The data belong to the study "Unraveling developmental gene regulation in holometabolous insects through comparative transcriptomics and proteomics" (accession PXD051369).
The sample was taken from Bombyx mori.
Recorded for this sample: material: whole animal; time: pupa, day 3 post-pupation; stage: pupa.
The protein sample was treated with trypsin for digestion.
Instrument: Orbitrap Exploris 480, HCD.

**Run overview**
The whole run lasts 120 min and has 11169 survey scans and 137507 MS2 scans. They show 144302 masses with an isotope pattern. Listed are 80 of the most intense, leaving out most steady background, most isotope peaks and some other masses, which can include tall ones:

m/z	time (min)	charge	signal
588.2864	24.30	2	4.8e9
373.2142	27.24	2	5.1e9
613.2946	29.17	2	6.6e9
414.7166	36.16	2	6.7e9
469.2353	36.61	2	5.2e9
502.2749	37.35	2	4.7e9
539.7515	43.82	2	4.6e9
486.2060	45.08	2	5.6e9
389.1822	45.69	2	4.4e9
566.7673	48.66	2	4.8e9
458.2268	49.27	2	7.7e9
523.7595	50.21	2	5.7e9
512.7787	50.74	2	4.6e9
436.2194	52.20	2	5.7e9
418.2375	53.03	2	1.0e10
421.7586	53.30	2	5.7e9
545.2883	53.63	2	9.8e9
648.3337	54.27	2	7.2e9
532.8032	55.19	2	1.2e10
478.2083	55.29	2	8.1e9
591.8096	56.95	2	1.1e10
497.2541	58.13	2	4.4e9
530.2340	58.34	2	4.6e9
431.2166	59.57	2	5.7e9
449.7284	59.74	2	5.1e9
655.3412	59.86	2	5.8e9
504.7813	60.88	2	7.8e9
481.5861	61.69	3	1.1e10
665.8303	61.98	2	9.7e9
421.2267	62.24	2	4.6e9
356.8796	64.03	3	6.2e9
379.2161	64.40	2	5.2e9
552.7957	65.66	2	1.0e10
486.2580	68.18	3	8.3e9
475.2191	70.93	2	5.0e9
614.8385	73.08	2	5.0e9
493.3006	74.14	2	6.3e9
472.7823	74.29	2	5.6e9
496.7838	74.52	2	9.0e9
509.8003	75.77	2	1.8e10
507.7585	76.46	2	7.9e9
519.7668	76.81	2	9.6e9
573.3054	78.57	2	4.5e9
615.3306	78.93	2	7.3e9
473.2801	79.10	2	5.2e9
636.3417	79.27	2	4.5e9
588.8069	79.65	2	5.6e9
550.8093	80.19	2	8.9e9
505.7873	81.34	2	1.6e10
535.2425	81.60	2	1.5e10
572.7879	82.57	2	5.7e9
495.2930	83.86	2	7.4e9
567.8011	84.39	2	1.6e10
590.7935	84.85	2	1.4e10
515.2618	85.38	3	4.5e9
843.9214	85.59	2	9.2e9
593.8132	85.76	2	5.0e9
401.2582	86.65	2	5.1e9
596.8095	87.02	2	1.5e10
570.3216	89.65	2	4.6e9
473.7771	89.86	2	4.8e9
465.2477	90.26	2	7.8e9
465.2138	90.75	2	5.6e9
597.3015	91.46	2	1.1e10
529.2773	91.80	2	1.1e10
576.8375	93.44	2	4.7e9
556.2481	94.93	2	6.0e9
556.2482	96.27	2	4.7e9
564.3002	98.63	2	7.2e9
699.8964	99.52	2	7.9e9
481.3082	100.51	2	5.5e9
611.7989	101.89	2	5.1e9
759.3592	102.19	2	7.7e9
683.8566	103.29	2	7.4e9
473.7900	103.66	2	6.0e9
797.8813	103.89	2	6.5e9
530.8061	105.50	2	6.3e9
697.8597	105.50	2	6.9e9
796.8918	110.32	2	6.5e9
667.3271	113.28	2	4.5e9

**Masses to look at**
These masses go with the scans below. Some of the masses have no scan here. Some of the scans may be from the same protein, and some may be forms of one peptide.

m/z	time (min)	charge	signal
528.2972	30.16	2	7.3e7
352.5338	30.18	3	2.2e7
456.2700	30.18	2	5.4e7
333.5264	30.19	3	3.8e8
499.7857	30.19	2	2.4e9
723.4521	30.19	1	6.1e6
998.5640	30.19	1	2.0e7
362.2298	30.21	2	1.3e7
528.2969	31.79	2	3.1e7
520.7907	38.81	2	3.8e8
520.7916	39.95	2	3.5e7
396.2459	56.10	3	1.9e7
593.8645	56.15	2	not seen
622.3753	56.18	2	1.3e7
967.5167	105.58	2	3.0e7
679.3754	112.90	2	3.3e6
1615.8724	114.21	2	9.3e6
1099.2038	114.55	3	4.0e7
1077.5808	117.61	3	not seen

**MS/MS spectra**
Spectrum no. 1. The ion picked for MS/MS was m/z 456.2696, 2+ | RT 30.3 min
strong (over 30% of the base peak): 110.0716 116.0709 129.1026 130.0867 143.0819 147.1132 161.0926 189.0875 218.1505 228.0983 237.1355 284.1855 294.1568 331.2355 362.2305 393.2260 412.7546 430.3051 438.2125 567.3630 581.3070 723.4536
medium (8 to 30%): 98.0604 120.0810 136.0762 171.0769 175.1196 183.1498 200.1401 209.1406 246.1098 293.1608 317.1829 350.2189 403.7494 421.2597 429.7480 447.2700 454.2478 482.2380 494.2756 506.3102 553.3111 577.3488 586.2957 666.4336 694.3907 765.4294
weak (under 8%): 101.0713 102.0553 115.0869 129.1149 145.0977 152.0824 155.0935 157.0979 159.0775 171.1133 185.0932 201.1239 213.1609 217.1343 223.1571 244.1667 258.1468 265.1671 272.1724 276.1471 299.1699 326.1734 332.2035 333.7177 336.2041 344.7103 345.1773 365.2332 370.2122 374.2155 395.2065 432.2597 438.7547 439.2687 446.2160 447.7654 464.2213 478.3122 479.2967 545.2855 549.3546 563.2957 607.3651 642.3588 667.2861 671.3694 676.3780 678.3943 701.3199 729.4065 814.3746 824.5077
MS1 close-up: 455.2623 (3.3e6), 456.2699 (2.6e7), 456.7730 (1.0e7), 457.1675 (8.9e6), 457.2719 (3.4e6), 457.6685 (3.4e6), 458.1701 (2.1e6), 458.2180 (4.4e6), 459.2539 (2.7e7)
First choice: STGVHVIAK
Match confidence: very high, 99%
Assigned peaks: 129.1026 is y1-18, 723.4536 is y7, 161.0926 is a2, 147.1132 is y1, 567.3630 is y5, 130.0867 is y1-17, 393.2260 is int. GVHV, 110.0716 is immonium H, 218.1505 is y2, 294.1568 is int. GVH, 189.0875 is b2, 228.0983 is b3-18, 412.7546 is y8(2+), 362.2305 is y7(2+), 581.3070 is b6, 237.1355 is int. VH, 331.2355 is y3, 284.1855 is y5(2+), 430.3051 is y4, 482.2380 is b5, 171.0769 is b2-18, 694.3907 is b7, 246.1098 is b3, 350.2189 is int. HVI, 209.1406 is int. VH-28, 553.3111 is a6, 421.2597 is int. HVIA, 317.1829 is a4, 666.4336 is y6, 765.4294 is b8, 200.1401 is y2-18, 403.7494 is y8-18(2+), 447.2700 is parent-18(2+), 157.0979 is int. GV, 824.5077 is y8, 159.0775 is int. TG, 563.2957 is b6-18, 333.7177 is y6(2+), 336.2041 is int. VHV, 374.2155 is b8-18(2+), 395.2065 is int. TGVH, 258.1468 is int. TGV, 201.1239 is y2-17, 676.3780 is b7-18, 345.1773 is b4, 213.1609 is int. VI

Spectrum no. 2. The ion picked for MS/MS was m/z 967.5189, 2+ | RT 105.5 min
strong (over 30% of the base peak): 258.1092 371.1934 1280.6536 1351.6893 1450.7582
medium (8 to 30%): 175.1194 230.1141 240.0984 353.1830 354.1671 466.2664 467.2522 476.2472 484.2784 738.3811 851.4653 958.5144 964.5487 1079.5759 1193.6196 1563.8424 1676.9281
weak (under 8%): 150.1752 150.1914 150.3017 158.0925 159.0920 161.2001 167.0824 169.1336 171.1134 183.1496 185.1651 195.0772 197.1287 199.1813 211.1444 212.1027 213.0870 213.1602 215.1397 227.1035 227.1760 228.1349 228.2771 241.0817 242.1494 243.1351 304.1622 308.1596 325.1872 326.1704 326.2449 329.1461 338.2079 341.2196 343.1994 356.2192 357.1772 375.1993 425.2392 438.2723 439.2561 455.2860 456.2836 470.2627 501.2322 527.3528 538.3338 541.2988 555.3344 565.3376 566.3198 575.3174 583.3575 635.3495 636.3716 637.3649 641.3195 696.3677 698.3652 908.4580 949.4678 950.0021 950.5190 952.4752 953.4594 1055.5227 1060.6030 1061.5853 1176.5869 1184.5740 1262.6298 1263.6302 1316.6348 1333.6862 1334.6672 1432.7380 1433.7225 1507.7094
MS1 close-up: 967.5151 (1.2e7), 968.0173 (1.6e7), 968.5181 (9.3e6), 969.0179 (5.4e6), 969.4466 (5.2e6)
First choice: QELLVASNDLLYVTAER
Match confidence: very high, 99%
Assigned peaks: 1351.6893 is y12, 1450.7582 is y13, 1280.6536 is y11, 371.1934 is b3, 258.1092 is b2, 1563.8424 is y14, 354.1671 is b3-17, 964.5487 is y8, 1193.6196 is y10, 353.1830 is b3-18, 738.3811 is y6, 484.2784 is b4, 467.2522 is b4-17, 476.2472 is y4, 175.1194 is y1, 466.2664 is b4-18, 958.5144 is parent-18(2+), 240.0984 is b2-18, 1676.9281 is y15, 851.4653 is y7, 230.1141 is a2, 1079.5759 is y9, 575.3174 is y5, 227.1760 is int. LL, 1334.6672 is y12-17, 241.0817 is b2-17, 566.3198 is b5-17, 375.1993 is y3, 565.3376 is b5-18, 356.2192 is int. ELL, 1333.6862 is y12-18, 243.1351 is int. EL, 1263.6302 is y11-17, 199.1813 is int. LL-28, 456.2836 is a4, 185.1651 is int. LV-28, 213.1602 is int. LV, 1432.7380 is y13-18, 636.3716 is b6-18, 1433.7225 is y13-17, 343.1994 is a3, 455.2860 is int. ELLV, 215.1397 is int. EL-28, 304.1622 is y2, 1176.5869 is y10-17, 338.2079 is int. ELL-18, 952.4752 is b9-18, 1262.6298 is y11-18, 326.2449 is int. LLV, 953.4594 is b9-17, 158.0925 is y1-17, 171.1134 is int. VA

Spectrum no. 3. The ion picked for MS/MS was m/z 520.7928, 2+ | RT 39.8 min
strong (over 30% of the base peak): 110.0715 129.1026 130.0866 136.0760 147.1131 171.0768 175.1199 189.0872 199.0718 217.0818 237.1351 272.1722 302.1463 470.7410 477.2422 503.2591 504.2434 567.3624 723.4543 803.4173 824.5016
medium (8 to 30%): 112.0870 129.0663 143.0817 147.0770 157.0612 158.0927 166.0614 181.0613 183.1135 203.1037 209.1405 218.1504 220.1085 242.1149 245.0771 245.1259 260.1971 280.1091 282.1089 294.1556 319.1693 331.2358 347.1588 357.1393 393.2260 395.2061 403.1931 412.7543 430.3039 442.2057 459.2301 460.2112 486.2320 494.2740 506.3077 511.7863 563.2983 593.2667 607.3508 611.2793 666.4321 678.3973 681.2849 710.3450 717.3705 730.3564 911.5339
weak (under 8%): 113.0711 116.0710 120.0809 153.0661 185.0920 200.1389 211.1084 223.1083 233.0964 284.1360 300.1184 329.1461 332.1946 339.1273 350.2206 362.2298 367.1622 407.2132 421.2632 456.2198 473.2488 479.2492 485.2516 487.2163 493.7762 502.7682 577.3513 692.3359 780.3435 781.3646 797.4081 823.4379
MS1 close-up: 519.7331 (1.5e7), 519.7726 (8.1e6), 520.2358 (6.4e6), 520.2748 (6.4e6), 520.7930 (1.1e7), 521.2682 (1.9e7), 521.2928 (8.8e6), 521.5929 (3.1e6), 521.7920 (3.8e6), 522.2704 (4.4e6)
Relative to scan 1, this peptide measures about 129.05 Da heavier. The peaks in common include that scan's y3, y4, y5, y6, y7, y7(2+), y8 and y8(2+). Shifted by that mass: scan 1's b5 to 611.2793 (b6 here), b6 to 710.3450 (b7 here), b7 to 823.4379 (b8 here).
First choice: [+42.0106]-SSTGVHVIAK
Match confidence: high, 85%
Assigned peaks: 147.1131 is y1, 129.1026 is y1-18, 824.5016 is y8, 110.0715 is immonium H, 199.0718 is b2-18, 130.0866 is y1-17, 723.4543 is y7, 189.0872 is a2, 217.0818 is b2, 567.3624 is y5, 218.1504 is y2, 611.2793 is b6, 710.3450 is b7, 331.2358 is y3, 393.2260 is int. GVHV, 412.7543 is y8(2+), 511.7863 is parent-18(2+), 430.3039 is y4, 294.1556 is int. GVH, 911.5339 is y9, 395.2061 is int. TGVH, 666.4321 is y6, 593.2667 is b6-18, 357.1393 is b4-18, 350.2206 is int. HVI, 692.3359 is b7-18, 823.4379 is b8, 300.1184 is b3-18, 362.2298 is y7(2+), 200.1389 is y2-18

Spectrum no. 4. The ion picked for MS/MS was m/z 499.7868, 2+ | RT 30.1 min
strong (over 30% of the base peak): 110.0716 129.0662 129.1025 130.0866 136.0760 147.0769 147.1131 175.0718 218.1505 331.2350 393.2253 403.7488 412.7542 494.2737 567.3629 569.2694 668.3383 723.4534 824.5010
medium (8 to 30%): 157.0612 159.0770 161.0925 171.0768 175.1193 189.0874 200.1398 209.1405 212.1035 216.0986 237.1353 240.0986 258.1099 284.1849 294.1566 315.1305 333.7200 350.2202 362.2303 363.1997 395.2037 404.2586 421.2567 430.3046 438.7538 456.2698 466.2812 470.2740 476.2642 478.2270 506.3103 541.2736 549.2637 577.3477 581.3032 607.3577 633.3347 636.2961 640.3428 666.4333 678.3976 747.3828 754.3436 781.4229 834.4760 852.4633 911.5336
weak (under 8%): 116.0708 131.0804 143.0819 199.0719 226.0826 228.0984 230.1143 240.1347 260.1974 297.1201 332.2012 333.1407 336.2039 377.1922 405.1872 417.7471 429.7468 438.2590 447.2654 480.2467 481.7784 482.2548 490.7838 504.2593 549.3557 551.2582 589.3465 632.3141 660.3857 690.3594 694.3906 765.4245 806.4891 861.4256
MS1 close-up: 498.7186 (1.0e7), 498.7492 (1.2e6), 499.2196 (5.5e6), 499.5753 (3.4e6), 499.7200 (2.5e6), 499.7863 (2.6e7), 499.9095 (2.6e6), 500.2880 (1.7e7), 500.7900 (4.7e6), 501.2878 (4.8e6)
Against scan 3, the neutral mass is about 42.01 Da lighter. The peaks in common include scan 3's y4, y5, y6, y7, y7(2+), y8, y8(2+) and y9. Shifted by that mass: that scan's b2 to 175.0718, b6 to 569.2694, b7 to 668.3383, b8 to 781.4229.
First choice: SSTGVHVIAK
Match confidence: very high, 99%
Assigned peaks: 147.1131 is y1, 147.0769 is a2, 129.1025 is y1-18, 723.4534 is y7, 218.1505 is y2, 567.3629 is y5, 824.5010 is y8, 412.7542 is y8(2+), 130.0866 is y1-17, 175.0718 is b2, 110.0716 is immonium H, 331.2350 is y3, 403.7488 is y8-18(2+), 668.3383 is b7, 393.2253 is int. GVHV, 569.2694 is b6, 430.3046 is y4, 456.2698 is y9(2+), 258.1099 is b3-18, 362.2303 is y7(2+), 237.1353 is int. VH, 294.1566 is int. GVH, 315.1305 is b4-18, 666.4333 is y6, 781.4229 is b8, 395.2037 is int. TGVH, 157.0612 is b2-18, 350.2202 is int. HVI, 284.1849 is y5(2+), 200.1398 is y2-18, 421.2567 is int. HVIA, 640.3428 is a7, 159.0770 is int. TG, 852.4633 is b9, 209.1405 is int. VH-28, 171.0768 is int. ST-18, 189.0874 is int. ST, 161.0925 is int. ST-28, 911.5336 is y9, 541.2736 is a6, 333.7200 is y6(2+), 336.2039 is int. VHV, 333.1407 is b4, 551.2582 is b6-18, 490.7838 is parent-18(2+), 806.4891 is y8-18, 447.2654 is y9-18(2+), 131.0804 is int. TG-28
Likely interfering peptide: DRVVYGGNSADSTR (3+, m/z 499.58): 175.1193 is y1, 363.1997 is y3, 470.2740 is b4, 478.2270 is y4, 549.2637 is y5, 633.3347 is b5, 636.2961 is y6, 690.3594 is b6, 747.3828 is b7, 861.4256 is b8

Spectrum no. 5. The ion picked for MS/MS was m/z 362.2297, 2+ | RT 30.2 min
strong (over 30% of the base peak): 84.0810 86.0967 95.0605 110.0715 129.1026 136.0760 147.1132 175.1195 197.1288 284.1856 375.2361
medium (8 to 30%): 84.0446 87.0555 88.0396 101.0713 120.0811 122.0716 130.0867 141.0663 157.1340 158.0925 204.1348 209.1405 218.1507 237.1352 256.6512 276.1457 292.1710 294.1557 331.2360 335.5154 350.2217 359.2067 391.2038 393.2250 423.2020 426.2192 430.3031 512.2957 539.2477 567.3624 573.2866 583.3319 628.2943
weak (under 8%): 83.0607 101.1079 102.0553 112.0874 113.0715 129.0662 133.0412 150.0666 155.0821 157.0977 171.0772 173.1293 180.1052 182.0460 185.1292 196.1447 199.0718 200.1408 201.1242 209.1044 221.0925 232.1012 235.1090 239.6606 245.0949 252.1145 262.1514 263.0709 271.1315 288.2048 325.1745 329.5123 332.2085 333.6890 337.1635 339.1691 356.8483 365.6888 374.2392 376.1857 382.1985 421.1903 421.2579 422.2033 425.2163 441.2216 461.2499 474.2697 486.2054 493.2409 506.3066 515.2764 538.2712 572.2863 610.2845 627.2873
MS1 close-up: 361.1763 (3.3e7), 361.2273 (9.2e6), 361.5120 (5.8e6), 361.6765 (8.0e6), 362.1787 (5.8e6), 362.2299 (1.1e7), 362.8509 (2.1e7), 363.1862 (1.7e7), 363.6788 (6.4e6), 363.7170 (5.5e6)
Against scan 1, the neutral mass is about 188.08 Da lighter. The two peak together, so the shorter may have broken off the longer in the ion source. Recurring here: scan 1's y1, y2, y3, y4, y5 and y5(2+). Moved by the same mass: scan 1's b4 to 157.0977 (b2 here), b5 to 294.1557 (b3 here), b6 to 393.2250 (b4 here), b7 to 506.3066 (b5 here).
First choice: GVHVIAK
Match confidence: high, 95%
Assigned peaks: 86.0967 is immonium L/I, 129.1026 is a2, 110.0715 is immonium H, 84.0810 is immonium K-17, 147.1132 is y1, 284.1856 is y5(2+), 130.0867 is y1-17, 294.1557 is b3, 218.1507 is y2, 393.2250 is b4, 430.3031 is y4, 567.3624 is y5, 331.2360 is y3, 276.1457 is b3-18, 350.2217 is int. HVI, 506.3066 is b5, 157.0977 is b2, 421.2579 is int. HVIA, 200.1408 is y2-18, 201.1242 is y2-17, 101.1079 is immonium K

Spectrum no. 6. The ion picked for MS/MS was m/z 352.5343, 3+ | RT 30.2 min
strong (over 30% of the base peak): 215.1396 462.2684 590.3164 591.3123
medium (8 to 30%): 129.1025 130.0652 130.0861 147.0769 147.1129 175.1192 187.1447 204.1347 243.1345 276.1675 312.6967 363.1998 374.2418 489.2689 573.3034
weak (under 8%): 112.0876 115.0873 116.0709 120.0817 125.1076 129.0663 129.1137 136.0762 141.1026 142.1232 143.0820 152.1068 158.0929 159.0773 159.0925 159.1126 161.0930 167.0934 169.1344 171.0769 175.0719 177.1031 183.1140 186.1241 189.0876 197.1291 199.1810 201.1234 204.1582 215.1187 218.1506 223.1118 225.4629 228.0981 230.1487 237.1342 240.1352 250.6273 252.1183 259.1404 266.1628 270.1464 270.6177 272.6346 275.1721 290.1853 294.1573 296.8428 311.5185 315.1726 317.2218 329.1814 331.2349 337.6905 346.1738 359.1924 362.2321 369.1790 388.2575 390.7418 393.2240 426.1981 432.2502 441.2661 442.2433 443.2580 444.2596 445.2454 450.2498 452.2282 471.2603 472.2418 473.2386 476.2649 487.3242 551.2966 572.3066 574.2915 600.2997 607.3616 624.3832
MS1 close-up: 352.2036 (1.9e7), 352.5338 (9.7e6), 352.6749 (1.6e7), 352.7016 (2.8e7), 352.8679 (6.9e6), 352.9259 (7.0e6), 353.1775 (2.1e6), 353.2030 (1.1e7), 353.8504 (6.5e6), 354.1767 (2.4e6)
First choice: no reliable match

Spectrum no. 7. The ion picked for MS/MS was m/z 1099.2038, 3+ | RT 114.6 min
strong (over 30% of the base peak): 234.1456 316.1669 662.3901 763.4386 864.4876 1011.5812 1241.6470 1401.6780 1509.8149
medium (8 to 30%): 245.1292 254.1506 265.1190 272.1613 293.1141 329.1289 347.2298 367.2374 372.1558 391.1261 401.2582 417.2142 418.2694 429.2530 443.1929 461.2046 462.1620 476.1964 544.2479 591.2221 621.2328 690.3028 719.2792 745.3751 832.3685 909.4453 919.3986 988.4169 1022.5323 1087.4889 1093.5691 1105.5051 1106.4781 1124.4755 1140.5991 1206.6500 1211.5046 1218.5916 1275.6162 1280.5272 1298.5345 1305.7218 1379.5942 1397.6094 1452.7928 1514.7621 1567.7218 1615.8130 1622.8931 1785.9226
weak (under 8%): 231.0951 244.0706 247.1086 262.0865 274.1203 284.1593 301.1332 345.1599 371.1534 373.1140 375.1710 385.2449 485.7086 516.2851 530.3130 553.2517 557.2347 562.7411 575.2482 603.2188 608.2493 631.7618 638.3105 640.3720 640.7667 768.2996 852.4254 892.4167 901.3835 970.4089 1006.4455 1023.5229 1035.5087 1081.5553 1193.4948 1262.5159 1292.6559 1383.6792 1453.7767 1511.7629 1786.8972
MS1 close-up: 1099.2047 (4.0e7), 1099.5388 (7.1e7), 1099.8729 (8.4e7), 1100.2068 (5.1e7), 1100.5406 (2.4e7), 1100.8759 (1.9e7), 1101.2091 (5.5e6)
First choice: EYPAC[+57.0215]FDQLSSVLGLTLC[+57.0215]TEFTTPFAISK
Match confidence: very high, 99%
Assigned peaks: 662.3901 is y6, 234.1456 is y2, 1401.6780 is y12, 763.4386 is y7, 316.1669 is int. PFA, 864.4876 is y8, 1241.6470 is y11, 265.1190 is a2, 1140.5991 is y10, 347.2298 is y3, 591.2221 is int. PAC[+57.0215]FD, 1514.7621 is y13, 254.1506 is int. GLT-18, 418.2694 is y4, 1124.4755 is b9, 329.1289 is int. PAC[+57.0215], 245.1292 is int. PF, 1615.8130 is y14, 429.2530 is int. PFAI, 1379.5942 is b12-18, 293.1141 is b2, 1280.5272 is b11-18, 272.1613 is int. GLT, 1397.6094 is b12, 461.2046 is b4, 443.1929 is b4-18, 372.1558 is b3-18, 621.2328 is b5, 1785.9226 is y16, 1567.7218 is b14, 1211.5046 is b10, 417.2142 is int. TPFA, 1298.5345 is b11, 476.1964 is int. PAC[+57.0215]F, 262.0865 is int. C[+57.0215]T, 385.2449 is int. LGLT, 1383.6792 is y12-18, 768.2996 is b6, 375.1710 is int. TLC[+57.0215], 1193.4948 is b10-18, 516.2851 is int. PFAIS

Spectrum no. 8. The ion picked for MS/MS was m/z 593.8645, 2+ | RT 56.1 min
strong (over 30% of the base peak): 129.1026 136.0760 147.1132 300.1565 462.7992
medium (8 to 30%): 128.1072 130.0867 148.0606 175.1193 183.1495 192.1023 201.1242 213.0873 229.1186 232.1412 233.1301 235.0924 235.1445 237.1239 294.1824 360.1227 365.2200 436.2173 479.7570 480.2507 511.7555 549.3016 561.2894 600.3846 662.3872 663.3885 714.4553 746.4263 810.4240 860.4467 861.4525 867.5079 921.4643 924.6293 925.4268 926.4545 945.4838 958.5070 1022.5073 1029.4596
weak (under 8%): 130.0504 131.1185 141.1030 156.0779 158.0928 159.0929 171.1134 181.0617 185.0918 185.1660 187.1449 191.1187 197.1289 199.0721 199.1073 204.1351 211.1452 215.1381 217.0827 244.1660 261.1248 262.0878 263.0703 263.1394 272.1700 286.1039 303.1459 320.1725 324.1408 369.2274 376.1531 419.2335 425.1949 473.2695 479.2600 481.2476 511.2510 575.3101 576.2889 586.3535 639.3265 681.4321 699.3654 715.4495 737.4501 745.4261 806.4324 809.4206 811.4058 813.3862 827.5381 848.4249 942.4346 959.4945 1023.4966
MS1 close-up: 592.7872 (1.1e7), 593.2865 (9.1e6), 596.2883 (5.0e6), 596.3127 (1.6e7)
First choice: YVPIKIGTAPK
Match confidence: very high, 99%
Assigned peaks: 136.0760 is immonium Y, 129.1026 is y1-18, 147.1132 is y1, 462.7992 is y9(2+), 235.1445 is a2, 130.0867 is y1-17, 714.4553 is b6, 244.1660 is y2, 586.3535 is y6, 263.1394 is b2, 827.5381 is y8
Likely interfering peptide: YPDM[+15.9949]ILSSSR (2+, m/z 592.78): 175.1193 is y1, 261.1248 is b2, 376.1531 is b3, 436.2173 is y4, 549.3016 is y5, 662.3872 is y6, 809.4206 is y7

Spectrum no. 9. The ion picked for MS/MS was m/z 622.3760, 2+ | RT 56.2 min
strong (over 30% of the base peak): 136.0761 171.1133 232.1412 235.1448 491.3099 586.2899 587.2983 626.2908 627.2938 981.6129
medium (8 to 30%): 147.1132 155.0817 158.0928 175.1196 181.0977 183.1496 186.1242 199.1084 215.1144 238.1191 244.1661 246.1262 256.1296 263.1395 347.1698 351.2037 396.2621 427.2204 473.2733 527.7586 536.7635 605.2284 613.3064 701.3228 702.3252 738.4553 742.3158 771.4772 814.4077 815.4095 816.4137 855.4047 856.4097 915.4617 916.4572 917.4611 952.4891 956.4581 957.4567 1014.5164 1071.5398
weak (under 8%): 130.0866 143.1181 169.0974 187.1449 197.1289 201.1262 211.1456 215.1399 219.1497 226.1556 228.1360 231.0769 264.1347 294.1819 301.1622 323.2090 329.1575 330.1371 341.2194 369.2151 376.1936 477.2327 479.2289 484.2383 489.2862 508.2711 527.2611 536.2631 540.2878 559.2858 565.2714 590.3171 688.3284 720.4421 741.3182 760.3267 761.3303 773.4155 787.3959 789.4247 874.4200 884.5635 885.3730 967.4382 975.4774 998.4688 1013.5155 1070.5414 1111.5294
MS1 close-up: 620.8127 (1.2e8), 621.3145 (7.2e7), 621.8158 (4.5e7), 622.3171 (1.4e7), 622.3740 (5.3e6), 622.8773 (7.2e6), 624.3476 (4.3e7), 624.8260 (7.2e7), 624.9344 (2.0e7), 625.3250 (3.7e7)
Compared with scan 8, this peptide measures about 57.02 Da heavier. Recurring here: scan 8's b2, y1 and y2. Moved by the same mass, divided by the ion's charge: scan 8's b6 to 771.4772, y8 to 884.5635, y9(2+) to 491.3099.
First choice: YVPIK[+57.0215]IGTAPK
Match confidence: moderate, 65%
Assigned peaks: 491.3099 is y9(2+), 136.0761 is immonium Y, 235.1448 is a2, 981.6129 is y9, 771.4772 is b6, 244.1661 is y2, 147.1132 is y1, 263.1395 is b2, 473.2733 is b4, 396.2621 is int. PIK[+57.0215], 884.5635 is y8, 226.1556 is y2-18, 130.0866 is y1-17, 228.1360 is y5-18(2+)

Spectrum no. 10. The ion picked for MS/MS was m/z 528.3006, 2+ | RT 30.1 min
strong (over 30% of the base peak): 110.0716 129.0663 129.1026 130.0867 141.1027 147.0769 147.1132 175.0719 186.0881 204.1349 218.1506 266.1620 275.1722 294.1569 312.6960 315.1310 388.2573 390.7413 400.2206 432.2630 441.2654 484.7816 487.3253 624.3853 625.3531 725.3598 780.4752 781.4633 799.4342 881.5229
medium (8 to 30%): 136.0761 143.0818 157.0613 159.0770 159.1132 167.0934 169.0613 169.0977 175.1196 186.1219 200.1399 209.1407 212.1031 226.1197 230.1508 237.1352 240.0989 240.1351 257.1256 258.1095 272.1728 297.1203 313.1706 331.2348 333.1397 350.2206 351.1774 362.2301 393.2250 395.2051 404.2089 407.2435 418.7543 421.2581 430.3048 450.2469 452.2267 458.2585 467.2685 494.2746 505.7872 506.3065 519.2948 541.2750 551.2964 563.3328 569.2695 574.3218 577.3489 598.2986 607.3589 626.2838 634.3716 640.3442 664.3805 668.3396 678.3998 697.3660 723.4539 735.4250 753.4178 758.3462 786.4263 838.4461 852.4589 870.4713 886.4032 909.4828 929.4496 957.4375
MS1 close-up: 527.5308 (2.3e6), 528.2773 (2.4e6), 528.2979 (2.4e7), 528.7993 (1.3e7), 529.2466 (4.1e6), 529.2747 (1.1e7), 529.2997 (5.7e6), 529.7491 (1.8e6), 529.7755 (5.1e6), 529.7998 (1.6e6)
First choice: SSTGVH[+57.0215]VIAK
Match confidence: very low, 35%
Assigned peaks: 129.1026 is y1-18, 624.3853 is y5, 147.0769 is a2, 147.1132 is y1, 441.2654 is y8(2+), 780.4752 is y7, 130.0867 is y1-17, 175.0719 is b2, 881.5229 is y8, 218.1506 is y2, 110.0716 is immonium H, 484.7816 is y9(2+), 315.1310 is b4-18, 725.3598 is b7, 312.6960 is y5(2+), 294.1569 is int. VH[+57.0215], 390.7413 is y7(2+), 266.1620 is int. VH[+57.0215]-28, 432.2630 is y8-18(2+), 258.1095 is b3-18, 723.4539 is y6, 838.4461 is b8, 450.2469 is int. GVH[+57.0215]V, 393.2250 is int. VH[+57.0215]V, 333.1397 is b4, 331.2348 is y3, 430.3048 is y4, 159.0770 is int. TG, 506.3065 is int. VH[+57.0215]VI, 351.1774 is int. GVH[+57.0215], 452.2267 is int. TGVH[+57.0215], 157.0613 is b2-18, 362.2301 is y6(2+), 697.3660 is a7, 909.4828 is b9, 607.3589 is y5-17, 200.1399 is y2-18, 519.2948 is parent-18(2+), 407.2435 is int. H[+57.0215]VI

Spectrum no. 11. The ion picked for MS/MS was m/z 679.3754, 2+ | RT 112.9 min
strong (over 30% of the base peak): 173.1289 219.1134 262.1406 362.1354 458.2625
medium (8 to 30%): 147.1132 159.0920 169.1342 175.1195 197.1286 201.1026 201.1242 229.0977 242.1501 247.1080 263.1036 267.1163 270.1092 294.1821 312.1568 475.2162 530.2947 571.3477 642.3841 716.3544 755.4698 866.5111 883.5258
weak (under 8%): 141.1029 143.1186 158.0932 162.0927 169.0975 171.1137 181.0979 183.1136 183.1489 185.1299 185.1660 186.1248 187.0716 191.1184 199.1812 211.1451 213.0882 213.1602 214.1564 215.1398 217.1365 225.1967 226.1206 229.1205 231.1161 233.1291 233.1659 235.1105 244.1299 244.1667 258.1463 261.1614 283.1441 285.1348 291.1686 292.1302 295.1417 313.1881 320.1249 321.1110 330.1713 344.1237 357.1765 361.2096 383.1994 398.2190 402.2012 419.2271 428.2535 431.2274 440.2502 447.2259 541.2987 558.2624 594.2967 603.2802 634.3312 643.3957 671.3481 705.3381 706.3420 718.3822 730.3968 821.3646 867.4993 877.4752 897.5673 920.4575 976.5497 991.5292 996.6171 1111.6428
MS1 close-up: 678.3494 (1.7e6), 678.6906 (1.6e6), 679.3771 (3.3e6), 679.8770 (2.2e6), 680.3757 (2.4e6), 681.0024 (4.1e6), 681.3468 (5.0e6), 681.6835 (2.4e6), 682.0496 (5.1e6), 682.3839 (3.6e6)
First choice: [+42.0106]-GFDLQLALPVDK
Match confidence: high, 85%
Assigned peaks: 458.2625 is y4, 362.1354 is b3, 219.1134 is a2, 262.1406 is y2, 755.4698 is y7, 147.1132 is y1, 201.1242 is int. DL-28, 642.3841 is y6, 312.1568 is int. PVD, 571.3477 is y5, 247.1080 is b2, 242.1501 is int. LQ, 229.0977 is b2-18, 197.1286 is int. PV, 169.1342 is int. PV-28, 883.5258 is y8, 475.2162 is b4, 263.1036 is int. FD, 1111.6428 is y10, 344.1237 is b3-18, 447.2259 is a4, 183.1489 is int. LP-28, 211.1451 is int. LP, 357.1765 is int. DLQ, 603.2802 is b5, 313.1881 is int. QLA, 229.1205 is int. DL, 235.1105 is int. FD-28, 440.2502 is y4-18, 996.6171 is y9, 185.1299 is int. LA, 361.2096 is y3, 244.1299 is y2-18, 214.1564 is int. LQ-28

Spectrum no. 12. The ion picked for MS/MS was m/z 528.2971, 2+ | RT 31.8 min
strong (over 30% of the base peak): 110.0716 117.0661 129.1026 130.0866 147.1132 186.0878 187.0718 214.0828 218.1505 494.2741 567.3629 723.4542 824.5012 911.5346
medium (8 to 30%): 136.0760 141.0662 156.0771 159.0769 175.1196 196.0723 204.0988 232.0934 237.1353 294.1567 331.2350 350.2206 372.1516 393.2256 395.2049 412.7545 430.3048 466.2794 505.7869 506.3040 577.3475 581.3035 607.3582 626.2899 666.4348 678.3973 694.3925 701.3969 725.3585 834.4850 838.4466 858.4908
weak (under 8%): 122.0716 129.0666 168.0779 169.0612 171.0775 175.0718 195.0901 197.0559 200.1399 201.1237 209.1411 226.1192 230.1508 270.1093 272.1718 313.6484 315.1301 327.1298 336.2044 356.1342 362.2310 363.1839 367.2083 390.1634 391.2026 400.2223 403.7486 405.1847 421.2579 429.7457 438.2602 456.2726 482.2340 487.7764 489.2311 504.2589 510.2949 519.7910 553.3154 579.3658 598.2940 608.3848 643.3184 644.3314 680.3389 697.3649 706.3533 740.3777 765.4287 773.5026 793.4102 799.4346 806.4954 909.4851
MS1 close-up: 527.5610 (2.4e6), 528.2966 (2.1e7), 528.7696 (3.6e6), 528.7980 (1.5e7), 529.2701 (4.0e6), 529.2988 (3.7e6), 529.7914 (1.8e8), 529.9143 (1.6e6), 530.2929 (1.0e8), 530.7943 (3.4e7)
Relative to scan 4, the neutral mass is about 57.02 Da heavier. Recurring here: that scan's y5, y6, y7, y7(2+), y8, y8(2+), y9 and y9(2+). Moved by the same mass: scan 4's b2 to 232.0934, b4 to 390.1634, b6 to 626.2899, b7 to 725.3585, b8 to 838.4466.
First choice: [+57.0215]-SSTGVHVIAK
Match confidence: moderate, 75%
Assigned peaks: 117.0661 is a1, 824.5012 is y8, 129.1026 is y1-18, 147.1132 is y1, 110.0716 is immonium H, 218.1505 is y2, 723.4542 is y7, 567.3629 is y5, 911.5346 is y9, 130.0866 is y1-17, 214.0828 is b2-18, 626.2899 is b6, 159.0769 is int. TG, 204.0988 is a2, 331.2350 is y3, 725.3585 is b7, 232.0934 is b2, 430.3048 is y4, 393.2256 is int. GVHV, 141.0662 is int. TG-18, 395.2049 is int. TGVH, 237.1353 is int. VH, 412.7545 is y8(2+), 294.1567 is int. GVH, 838.4466 is b8, 372.1516 is b4-18, 666.4348 is y6, 350.2206 is int. HVI, 200.1399 is y2-18, 456.2726 is y9(2+), 421.2579 is int. HVIA, 209.1411 is int. VH-28, 362.2310 is y7(2+), 390.1634 is b4, 909.4851 is b9, 489.2311 is b5, 403.7486 is y8-18(2+), 201.1237 is y2-17, 598.2940 is a6, 336.2044 is int. VHV, 697.3649 is a7, 806.4954 is y8-18, 313.6484 is b6(2+), 315.1301 is b3-18, 363.1839 is b7(2+)

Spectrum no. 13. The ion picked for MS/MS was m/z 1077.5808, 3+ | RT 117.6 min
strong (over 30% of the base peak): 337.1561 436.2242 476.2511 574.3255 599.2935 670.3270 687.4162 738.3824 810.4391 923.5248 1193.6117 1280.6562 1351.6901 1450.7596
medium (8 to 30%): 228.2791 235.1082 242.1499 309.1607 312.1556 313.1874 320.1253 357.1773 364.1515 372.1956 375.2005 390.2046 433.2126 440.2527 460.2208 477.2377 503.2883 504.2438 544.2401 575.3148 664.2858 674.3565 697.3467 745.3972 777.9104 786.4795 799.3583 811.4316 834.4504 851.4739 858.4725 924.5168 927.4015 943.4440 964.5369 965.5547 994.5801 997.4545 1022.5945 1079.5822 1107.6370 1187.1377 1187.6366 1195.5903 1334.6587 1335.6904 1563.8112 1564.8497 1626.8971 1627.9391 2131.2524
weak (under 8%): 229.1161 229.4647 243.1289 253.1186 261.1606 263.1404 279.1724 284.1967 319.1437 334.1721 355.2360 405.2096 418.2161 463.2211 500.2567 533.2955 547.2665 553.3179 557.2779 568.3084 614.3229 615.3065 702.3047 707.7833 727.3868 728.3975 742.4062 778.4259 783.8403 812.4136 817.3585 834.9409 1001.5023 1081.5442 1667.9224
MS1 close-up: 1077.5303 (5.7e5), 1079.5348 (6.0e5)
Against scan 2, this peptide measures about 1296.70 Da heavier. The peaks in common include scan 2's y7, y8, y9, y10, y11, y12, y13 and y14. Moved by the same mass: that scan's b3 to 1667.9224 (b15 here).
First choice: GFDLQLALPVDKQELLVASNDLLYVTAER
Match confidence: very high, 99%
Assigned peaks: 1351.6901 is y12, 1280.6562 is y11, 738.3824 is y6, 1450.7596 is y13, 1193.6117 is y10, 476.2511 is y4, 851.4739 is y7, 320.1253 is b3, 575.3148 is y5, 745.3972 is b7, 1079.5822 is y9, 964.5369 is y8, 858.4725 is b8, 1563.8112 is y14, 433.2126 is b4, 834.4504 is b15(2+), 1187.6366 is y21(2+) isotope, 1334.6587 is y12-17, 674.3565 is b6, 440.2527 is int. PVDK, 312.1556 is int. PVD, 777.9104 is b14(2+), 375.2005 is y3, 1187.1377 is y21(2+), 357.1773 is int. DLQ, 544.2401 is b5-17, 504.2438 is int. FDLQ, 313.1874 is int. QLA, 1667.9224 is b15, 284.1967 is int. LVA, 355.2360 is int. LQL, 568.3084 is int. PVDKQ, 727.3868 is b7-18

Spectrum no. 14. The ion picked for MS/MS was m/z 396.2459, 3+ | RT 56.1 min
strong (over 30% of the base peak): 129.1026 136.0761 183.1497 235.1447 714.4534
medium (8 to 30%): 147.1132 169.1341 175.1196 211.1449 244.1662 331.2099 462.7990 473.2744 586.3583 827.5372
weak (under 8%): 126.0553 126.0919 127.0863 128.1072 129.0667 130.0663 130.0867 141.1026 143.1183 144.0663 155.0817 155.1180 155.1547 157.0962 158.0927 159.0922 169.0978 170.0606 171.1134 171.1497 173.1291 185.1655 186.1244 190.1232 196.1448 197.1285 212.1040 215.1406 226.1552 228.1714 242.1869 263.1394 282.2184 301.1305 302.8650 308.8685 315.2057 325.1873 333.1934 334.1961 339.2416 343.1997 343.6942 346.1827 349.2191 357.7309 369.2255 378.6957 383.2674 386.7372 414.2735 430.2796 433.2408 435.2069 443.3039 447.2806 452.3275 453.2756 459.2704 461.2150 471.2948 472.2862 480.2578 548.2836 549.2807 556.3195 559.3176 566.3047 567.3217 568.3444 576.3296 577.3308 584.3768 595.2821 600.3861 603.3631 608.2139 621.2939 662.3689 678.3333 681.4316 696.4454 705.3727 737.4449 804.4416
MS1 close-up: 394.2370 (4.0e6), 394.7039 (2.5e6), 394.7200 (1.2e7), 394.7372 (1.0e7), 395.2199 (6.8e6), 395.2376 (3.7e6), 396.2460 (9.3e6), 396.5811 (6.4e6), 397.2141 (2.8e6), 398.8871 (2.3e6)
Same neutral mass as scan 8, at another charge and at about the same time. The peaks in common include that scan's b2, b6, y1, y2, y6, y8 and y9(2+).
First choice: YVPIKIGTAPK
Match confidence: very high, 99%
Assigned peaks: 136.0761 is immonium Y, 235.1447 is a2, 183.1497 is int. PI-28, 129.1026 is y1-18, 714.4534 is b6, 169.1341 is int. VP-28, 244.1662 is y2, 586.3583 is y6, 147.1132 is y1, 462.7990 is y9(2+), 473.2744 is b4, 211.1449 is int. PI, 827.5372 is y8, 130.0867 is y1-17, 308.8685 is y9(3+), 263.1394 is b2, 226.1552 is y2-18, 143.1183 is int. IG-28, 197.1285 is int. VP, 357.7309 is b6(2+), 339.2416 is int. PIK, 315.2057 is y3, 242.1869 is int. IK, 141.1026 is int. AP-28, 414.2735 is y8(2+), 171.1134 is int. IG, 169.0978 is int. AP, 568.3444 is y6-18, 696.4454 is b6-18, 452.3275 is int. PIKI, 343.1997 is int. IGTA, 472.2862 is b9(2+), 349.2191 is b6-17(2+)

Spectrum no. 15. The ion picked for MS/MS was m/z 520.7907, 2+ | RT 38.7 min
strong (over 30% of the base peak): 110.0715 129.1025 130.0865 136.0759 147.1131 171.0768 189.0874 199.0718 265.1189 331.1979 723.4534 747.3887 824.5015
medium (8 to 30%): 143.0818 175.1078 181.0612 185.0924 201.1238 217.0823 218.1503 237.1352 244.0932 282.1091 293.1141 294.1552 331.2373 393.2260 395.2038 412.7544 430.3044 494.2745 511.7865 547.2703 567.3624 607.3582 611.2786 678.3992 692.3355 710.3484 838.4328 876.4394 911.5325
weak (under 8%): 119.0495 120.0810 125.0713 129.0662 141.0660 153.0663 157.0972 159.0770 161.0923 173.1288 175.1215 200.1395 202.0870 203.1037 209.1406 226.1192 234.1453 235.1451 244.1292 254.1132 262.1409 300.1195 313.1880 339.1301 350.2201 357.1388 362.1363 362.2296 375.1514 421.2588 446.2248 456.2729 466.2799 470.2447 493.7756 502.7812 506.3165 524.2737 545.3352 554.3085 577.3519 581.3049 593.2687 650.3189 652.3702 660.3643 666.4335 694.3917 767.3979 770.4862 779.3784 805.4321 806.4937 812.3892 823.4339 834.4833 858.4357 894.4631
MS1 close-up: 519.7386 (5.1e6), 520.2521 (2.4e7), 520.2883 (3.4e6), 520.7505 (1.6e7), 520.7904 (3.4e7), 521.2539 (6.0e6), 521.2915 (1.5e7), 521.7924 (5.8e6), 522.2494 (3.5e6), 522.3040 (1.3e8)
Same precursor as scan 3. Shared peaks include scan 3's y4, y5, y6, y7, y7(2+), y8, y8(2+) and y9.
First choice: [+42.0106]-SSTGVHVIAK
Match confidence: high, 85%
Assigned peaks: 147.1131 is y1, 824.5015 is y8, 129.1025 is y1-18, 130.0865 is y1-17, 199.0718 is b2-18, 110.0715 is immonium H, 723.4534 is y7, 189.0874 is a2, 218.1503 is y2, 567.3624 is y5, 201.1238 is y2-17, 217.0823 is b2, 611.2786 is b6, 393.2260 is int. GVHV, 412.7544 is y8(2+), 710.3484 is b7, 237.1352 is int. VH, 430.3044 is y4, 331.2373 is y3, 911.5325 is y9, 294.1552 is int. GVH, 511.7865 is parent-18(2+), 692.3355 is b7-18, 395.2038 is int. TGVH, 666.4335 is y6, 593.2687 is b6-18, 357.1388 is b4-18, 300.1195 is b3-18, 157.0972 is int. GV, 456.2729 is y9(2+), 350.2201 is int. HVI, 823.4339 is b8, 141.0660 is int. TG-18, 375.1514 is b4, 159.0770 is int. TG, 362.2296 is y7(2+), 200.1395 is y2-18, 209.1406 is int. VH-28, 894.4631 is b9, 421.2588 is int. HVIA, 806.4937 is y8-18

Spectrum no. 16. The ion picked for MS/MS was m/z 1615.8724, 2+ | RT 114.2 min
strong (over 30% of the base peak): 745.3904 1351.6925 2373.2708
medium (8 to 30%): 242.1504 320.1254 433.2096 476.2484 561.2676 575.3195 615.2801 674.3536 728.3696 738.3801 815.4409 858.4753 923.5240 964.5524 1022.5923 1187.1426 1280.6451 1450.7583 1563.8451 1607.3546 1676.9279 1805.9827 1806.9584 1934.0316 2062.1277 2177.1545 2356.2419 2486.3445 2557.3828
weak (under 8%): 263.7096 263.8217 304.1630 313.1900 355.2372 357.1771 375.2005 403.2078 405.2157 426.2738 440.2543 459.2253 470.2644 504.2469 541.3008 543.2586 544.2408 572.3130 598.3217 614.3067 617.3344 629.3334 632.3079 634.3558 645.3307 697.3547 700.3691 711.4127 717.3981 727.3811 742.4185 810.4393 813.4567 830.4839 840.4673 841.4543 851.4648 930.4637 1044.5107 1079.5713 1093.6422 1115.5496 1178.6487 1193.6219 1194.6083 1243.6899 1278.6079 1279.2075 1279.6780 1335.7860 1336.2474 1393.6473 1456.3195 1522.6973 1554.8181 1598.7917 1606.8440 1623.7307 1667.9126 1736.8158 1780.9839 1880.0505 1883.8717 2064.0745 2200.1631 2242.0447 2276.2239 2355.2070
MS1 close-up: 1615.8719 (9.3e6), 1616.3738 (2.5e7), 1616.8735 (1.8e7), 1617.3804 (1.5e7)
Same neutral mass as scan 13, in a different charge state, but 3 min earlier. The peaks in common include that scan's y8, y9, y10, y11, y12, y13, y14 and y21(2+).
First choice: GFDLQLALPVDKQELLVASNDLLYVTAER
Match confidence: very high, 99%
Assigned peaks: 2373.2708 is y21, 745.3904 is b7, 1351.6925 is y12, 964.5524 is y8, 2062.1277 is y18, 858.4753 is b8, 1450.7583 is y13, 320.1254 is b3, 476.2484 is y4, 1280.6451 is y11, 1607.3546 is parent-17(2+), 1187.1426 is y21(2+), 674.3536 is b6, 433.2096 is b4, 1563.8451 is y14, 2177.1545 is y19, 1934.0316 is y17, 738.3801 is y6, 2486.3445 is y22, 1676.9279 is y15, 575.3195 is y5, 561.2676 is b5, 2557.3828 is y23, 1805.9827 is y16, 2356.2419 is y21-17, 242.1504 is int. LQ, 728.3696 is b7-17, 357.1771 is int. DLQ, 1193.6219 is y10, 440.2543 is int. PVDK, 504.2469 is int. FDLQ, 851.4648 is y7, 727.3811 is b7-18, 1243.6899 is y22(2+), 375.2005 is y3, 1456.3195 is y26(2+), 544.2408 is b5-17, 405.2157 is a4, 1880.0505 is b17, 1554.8181 is b14, 717.3981 is a7, 697.3547 is int. PVDKQE, 840.4673 is b8-18, 426.2738 is int. LQLA, 304.1630 is y2, 1079.5713 is y9, 1667.9126 is b15, 470.2644 is int. DLQL, 841.4543 is b8-17, 313.1900 is int. QLA, 1780.9839 is b16, 459.2253 is y4-17, 1279.2075 is y23(2+), 2276.2239 is y20, 830.4839 is a8, 543.2586 is b5-18, 355.2372 is int. LQL

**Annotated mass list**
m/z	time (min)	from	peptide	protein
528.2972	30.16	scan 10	SSTGVH[+57.0215]VIAK (only a guess)	Apolipophorins (A0A8R2AHC4), if the peptide is right
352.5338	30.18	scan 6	unassigned	-
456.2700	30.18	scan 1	STGVHVIAK	Apolipophorins (A0A8R2AHC4)
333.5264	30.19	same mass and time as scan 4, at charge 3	SSTGVHVIAK	Apolipophorins (A0A8R2AHC4)
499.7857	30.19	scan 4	SSTGVHVIAK	Apolipophorins (A0A8R2AHC4)
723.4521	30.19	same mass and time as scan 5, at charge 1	GVHVIAK	Apolipophorins (A0A8R2AHC4)
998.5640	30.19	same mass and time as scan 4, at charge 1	SSTGVHVIAK	Apolipophorins (A0A8R2AHC4)
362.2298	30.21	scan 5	GVHVIAK	Apolipophorins (A0A8R2AHC4)
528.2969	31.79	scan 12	[+57.0215]-SSTGVHVIAK (uncertain)	Apolipophorins (A0A8R2AHC4), if the peptide is right
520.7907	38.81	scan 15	[+42.0106]-SSTGVHVIAK	Apolipophorins (A0A8R2AHC4)
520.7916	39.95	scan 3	[+42.0106]-SSTGVHVIAK	Apolipophorins (A0A8R2AHC4)
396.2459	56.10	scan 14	YVPIKIGTAPK	Apolipophorins (A0A8R2AHC4)
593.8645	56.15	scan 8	YVPIKIGTAPK	Apolipophorins (A0A8R2AHC4)
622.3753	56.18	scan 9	YVPIK[+57.0215]IGTAPK (uncertain)	Apolipophorins (A0A8R2AHC4), if the peptide is right
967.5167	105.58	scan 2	QELLVASNDLLYVTAER	Apolipophorins (A0A8R2AHC4)
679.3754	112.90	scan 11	[+42.0106]-GFDLQLALPVDK	Apolipophorins (A0A8R2AHC4)
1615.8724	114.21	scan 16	GFDLQLALPVDKQELLVASNDLLYVTAER	Apolipophorins (A0A8R2AHC4)
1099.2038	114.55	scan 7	EYPAC[+57.0215]FDQLSSVLGLTLC[+57.0215]TEFTTPFAISK	Apolipophorins (A0A8R2AHC4)
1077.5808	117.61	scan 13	GFDLQLALPVDKQELLVASNDLLYVTAER	Apolipophorins (A0A8R2AHC4)

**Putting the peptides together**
- Scans 1, 2, 3, 4, 5, 7, 8, 11, 13, 14, 15 and 16: 8 peptides of Apolipophorins (A0A8R2AHC4). These scans cover residues 873-882, 889-917 and 923-962 of its 3317 residues. Scans 9, 10 and 12 may belong here too.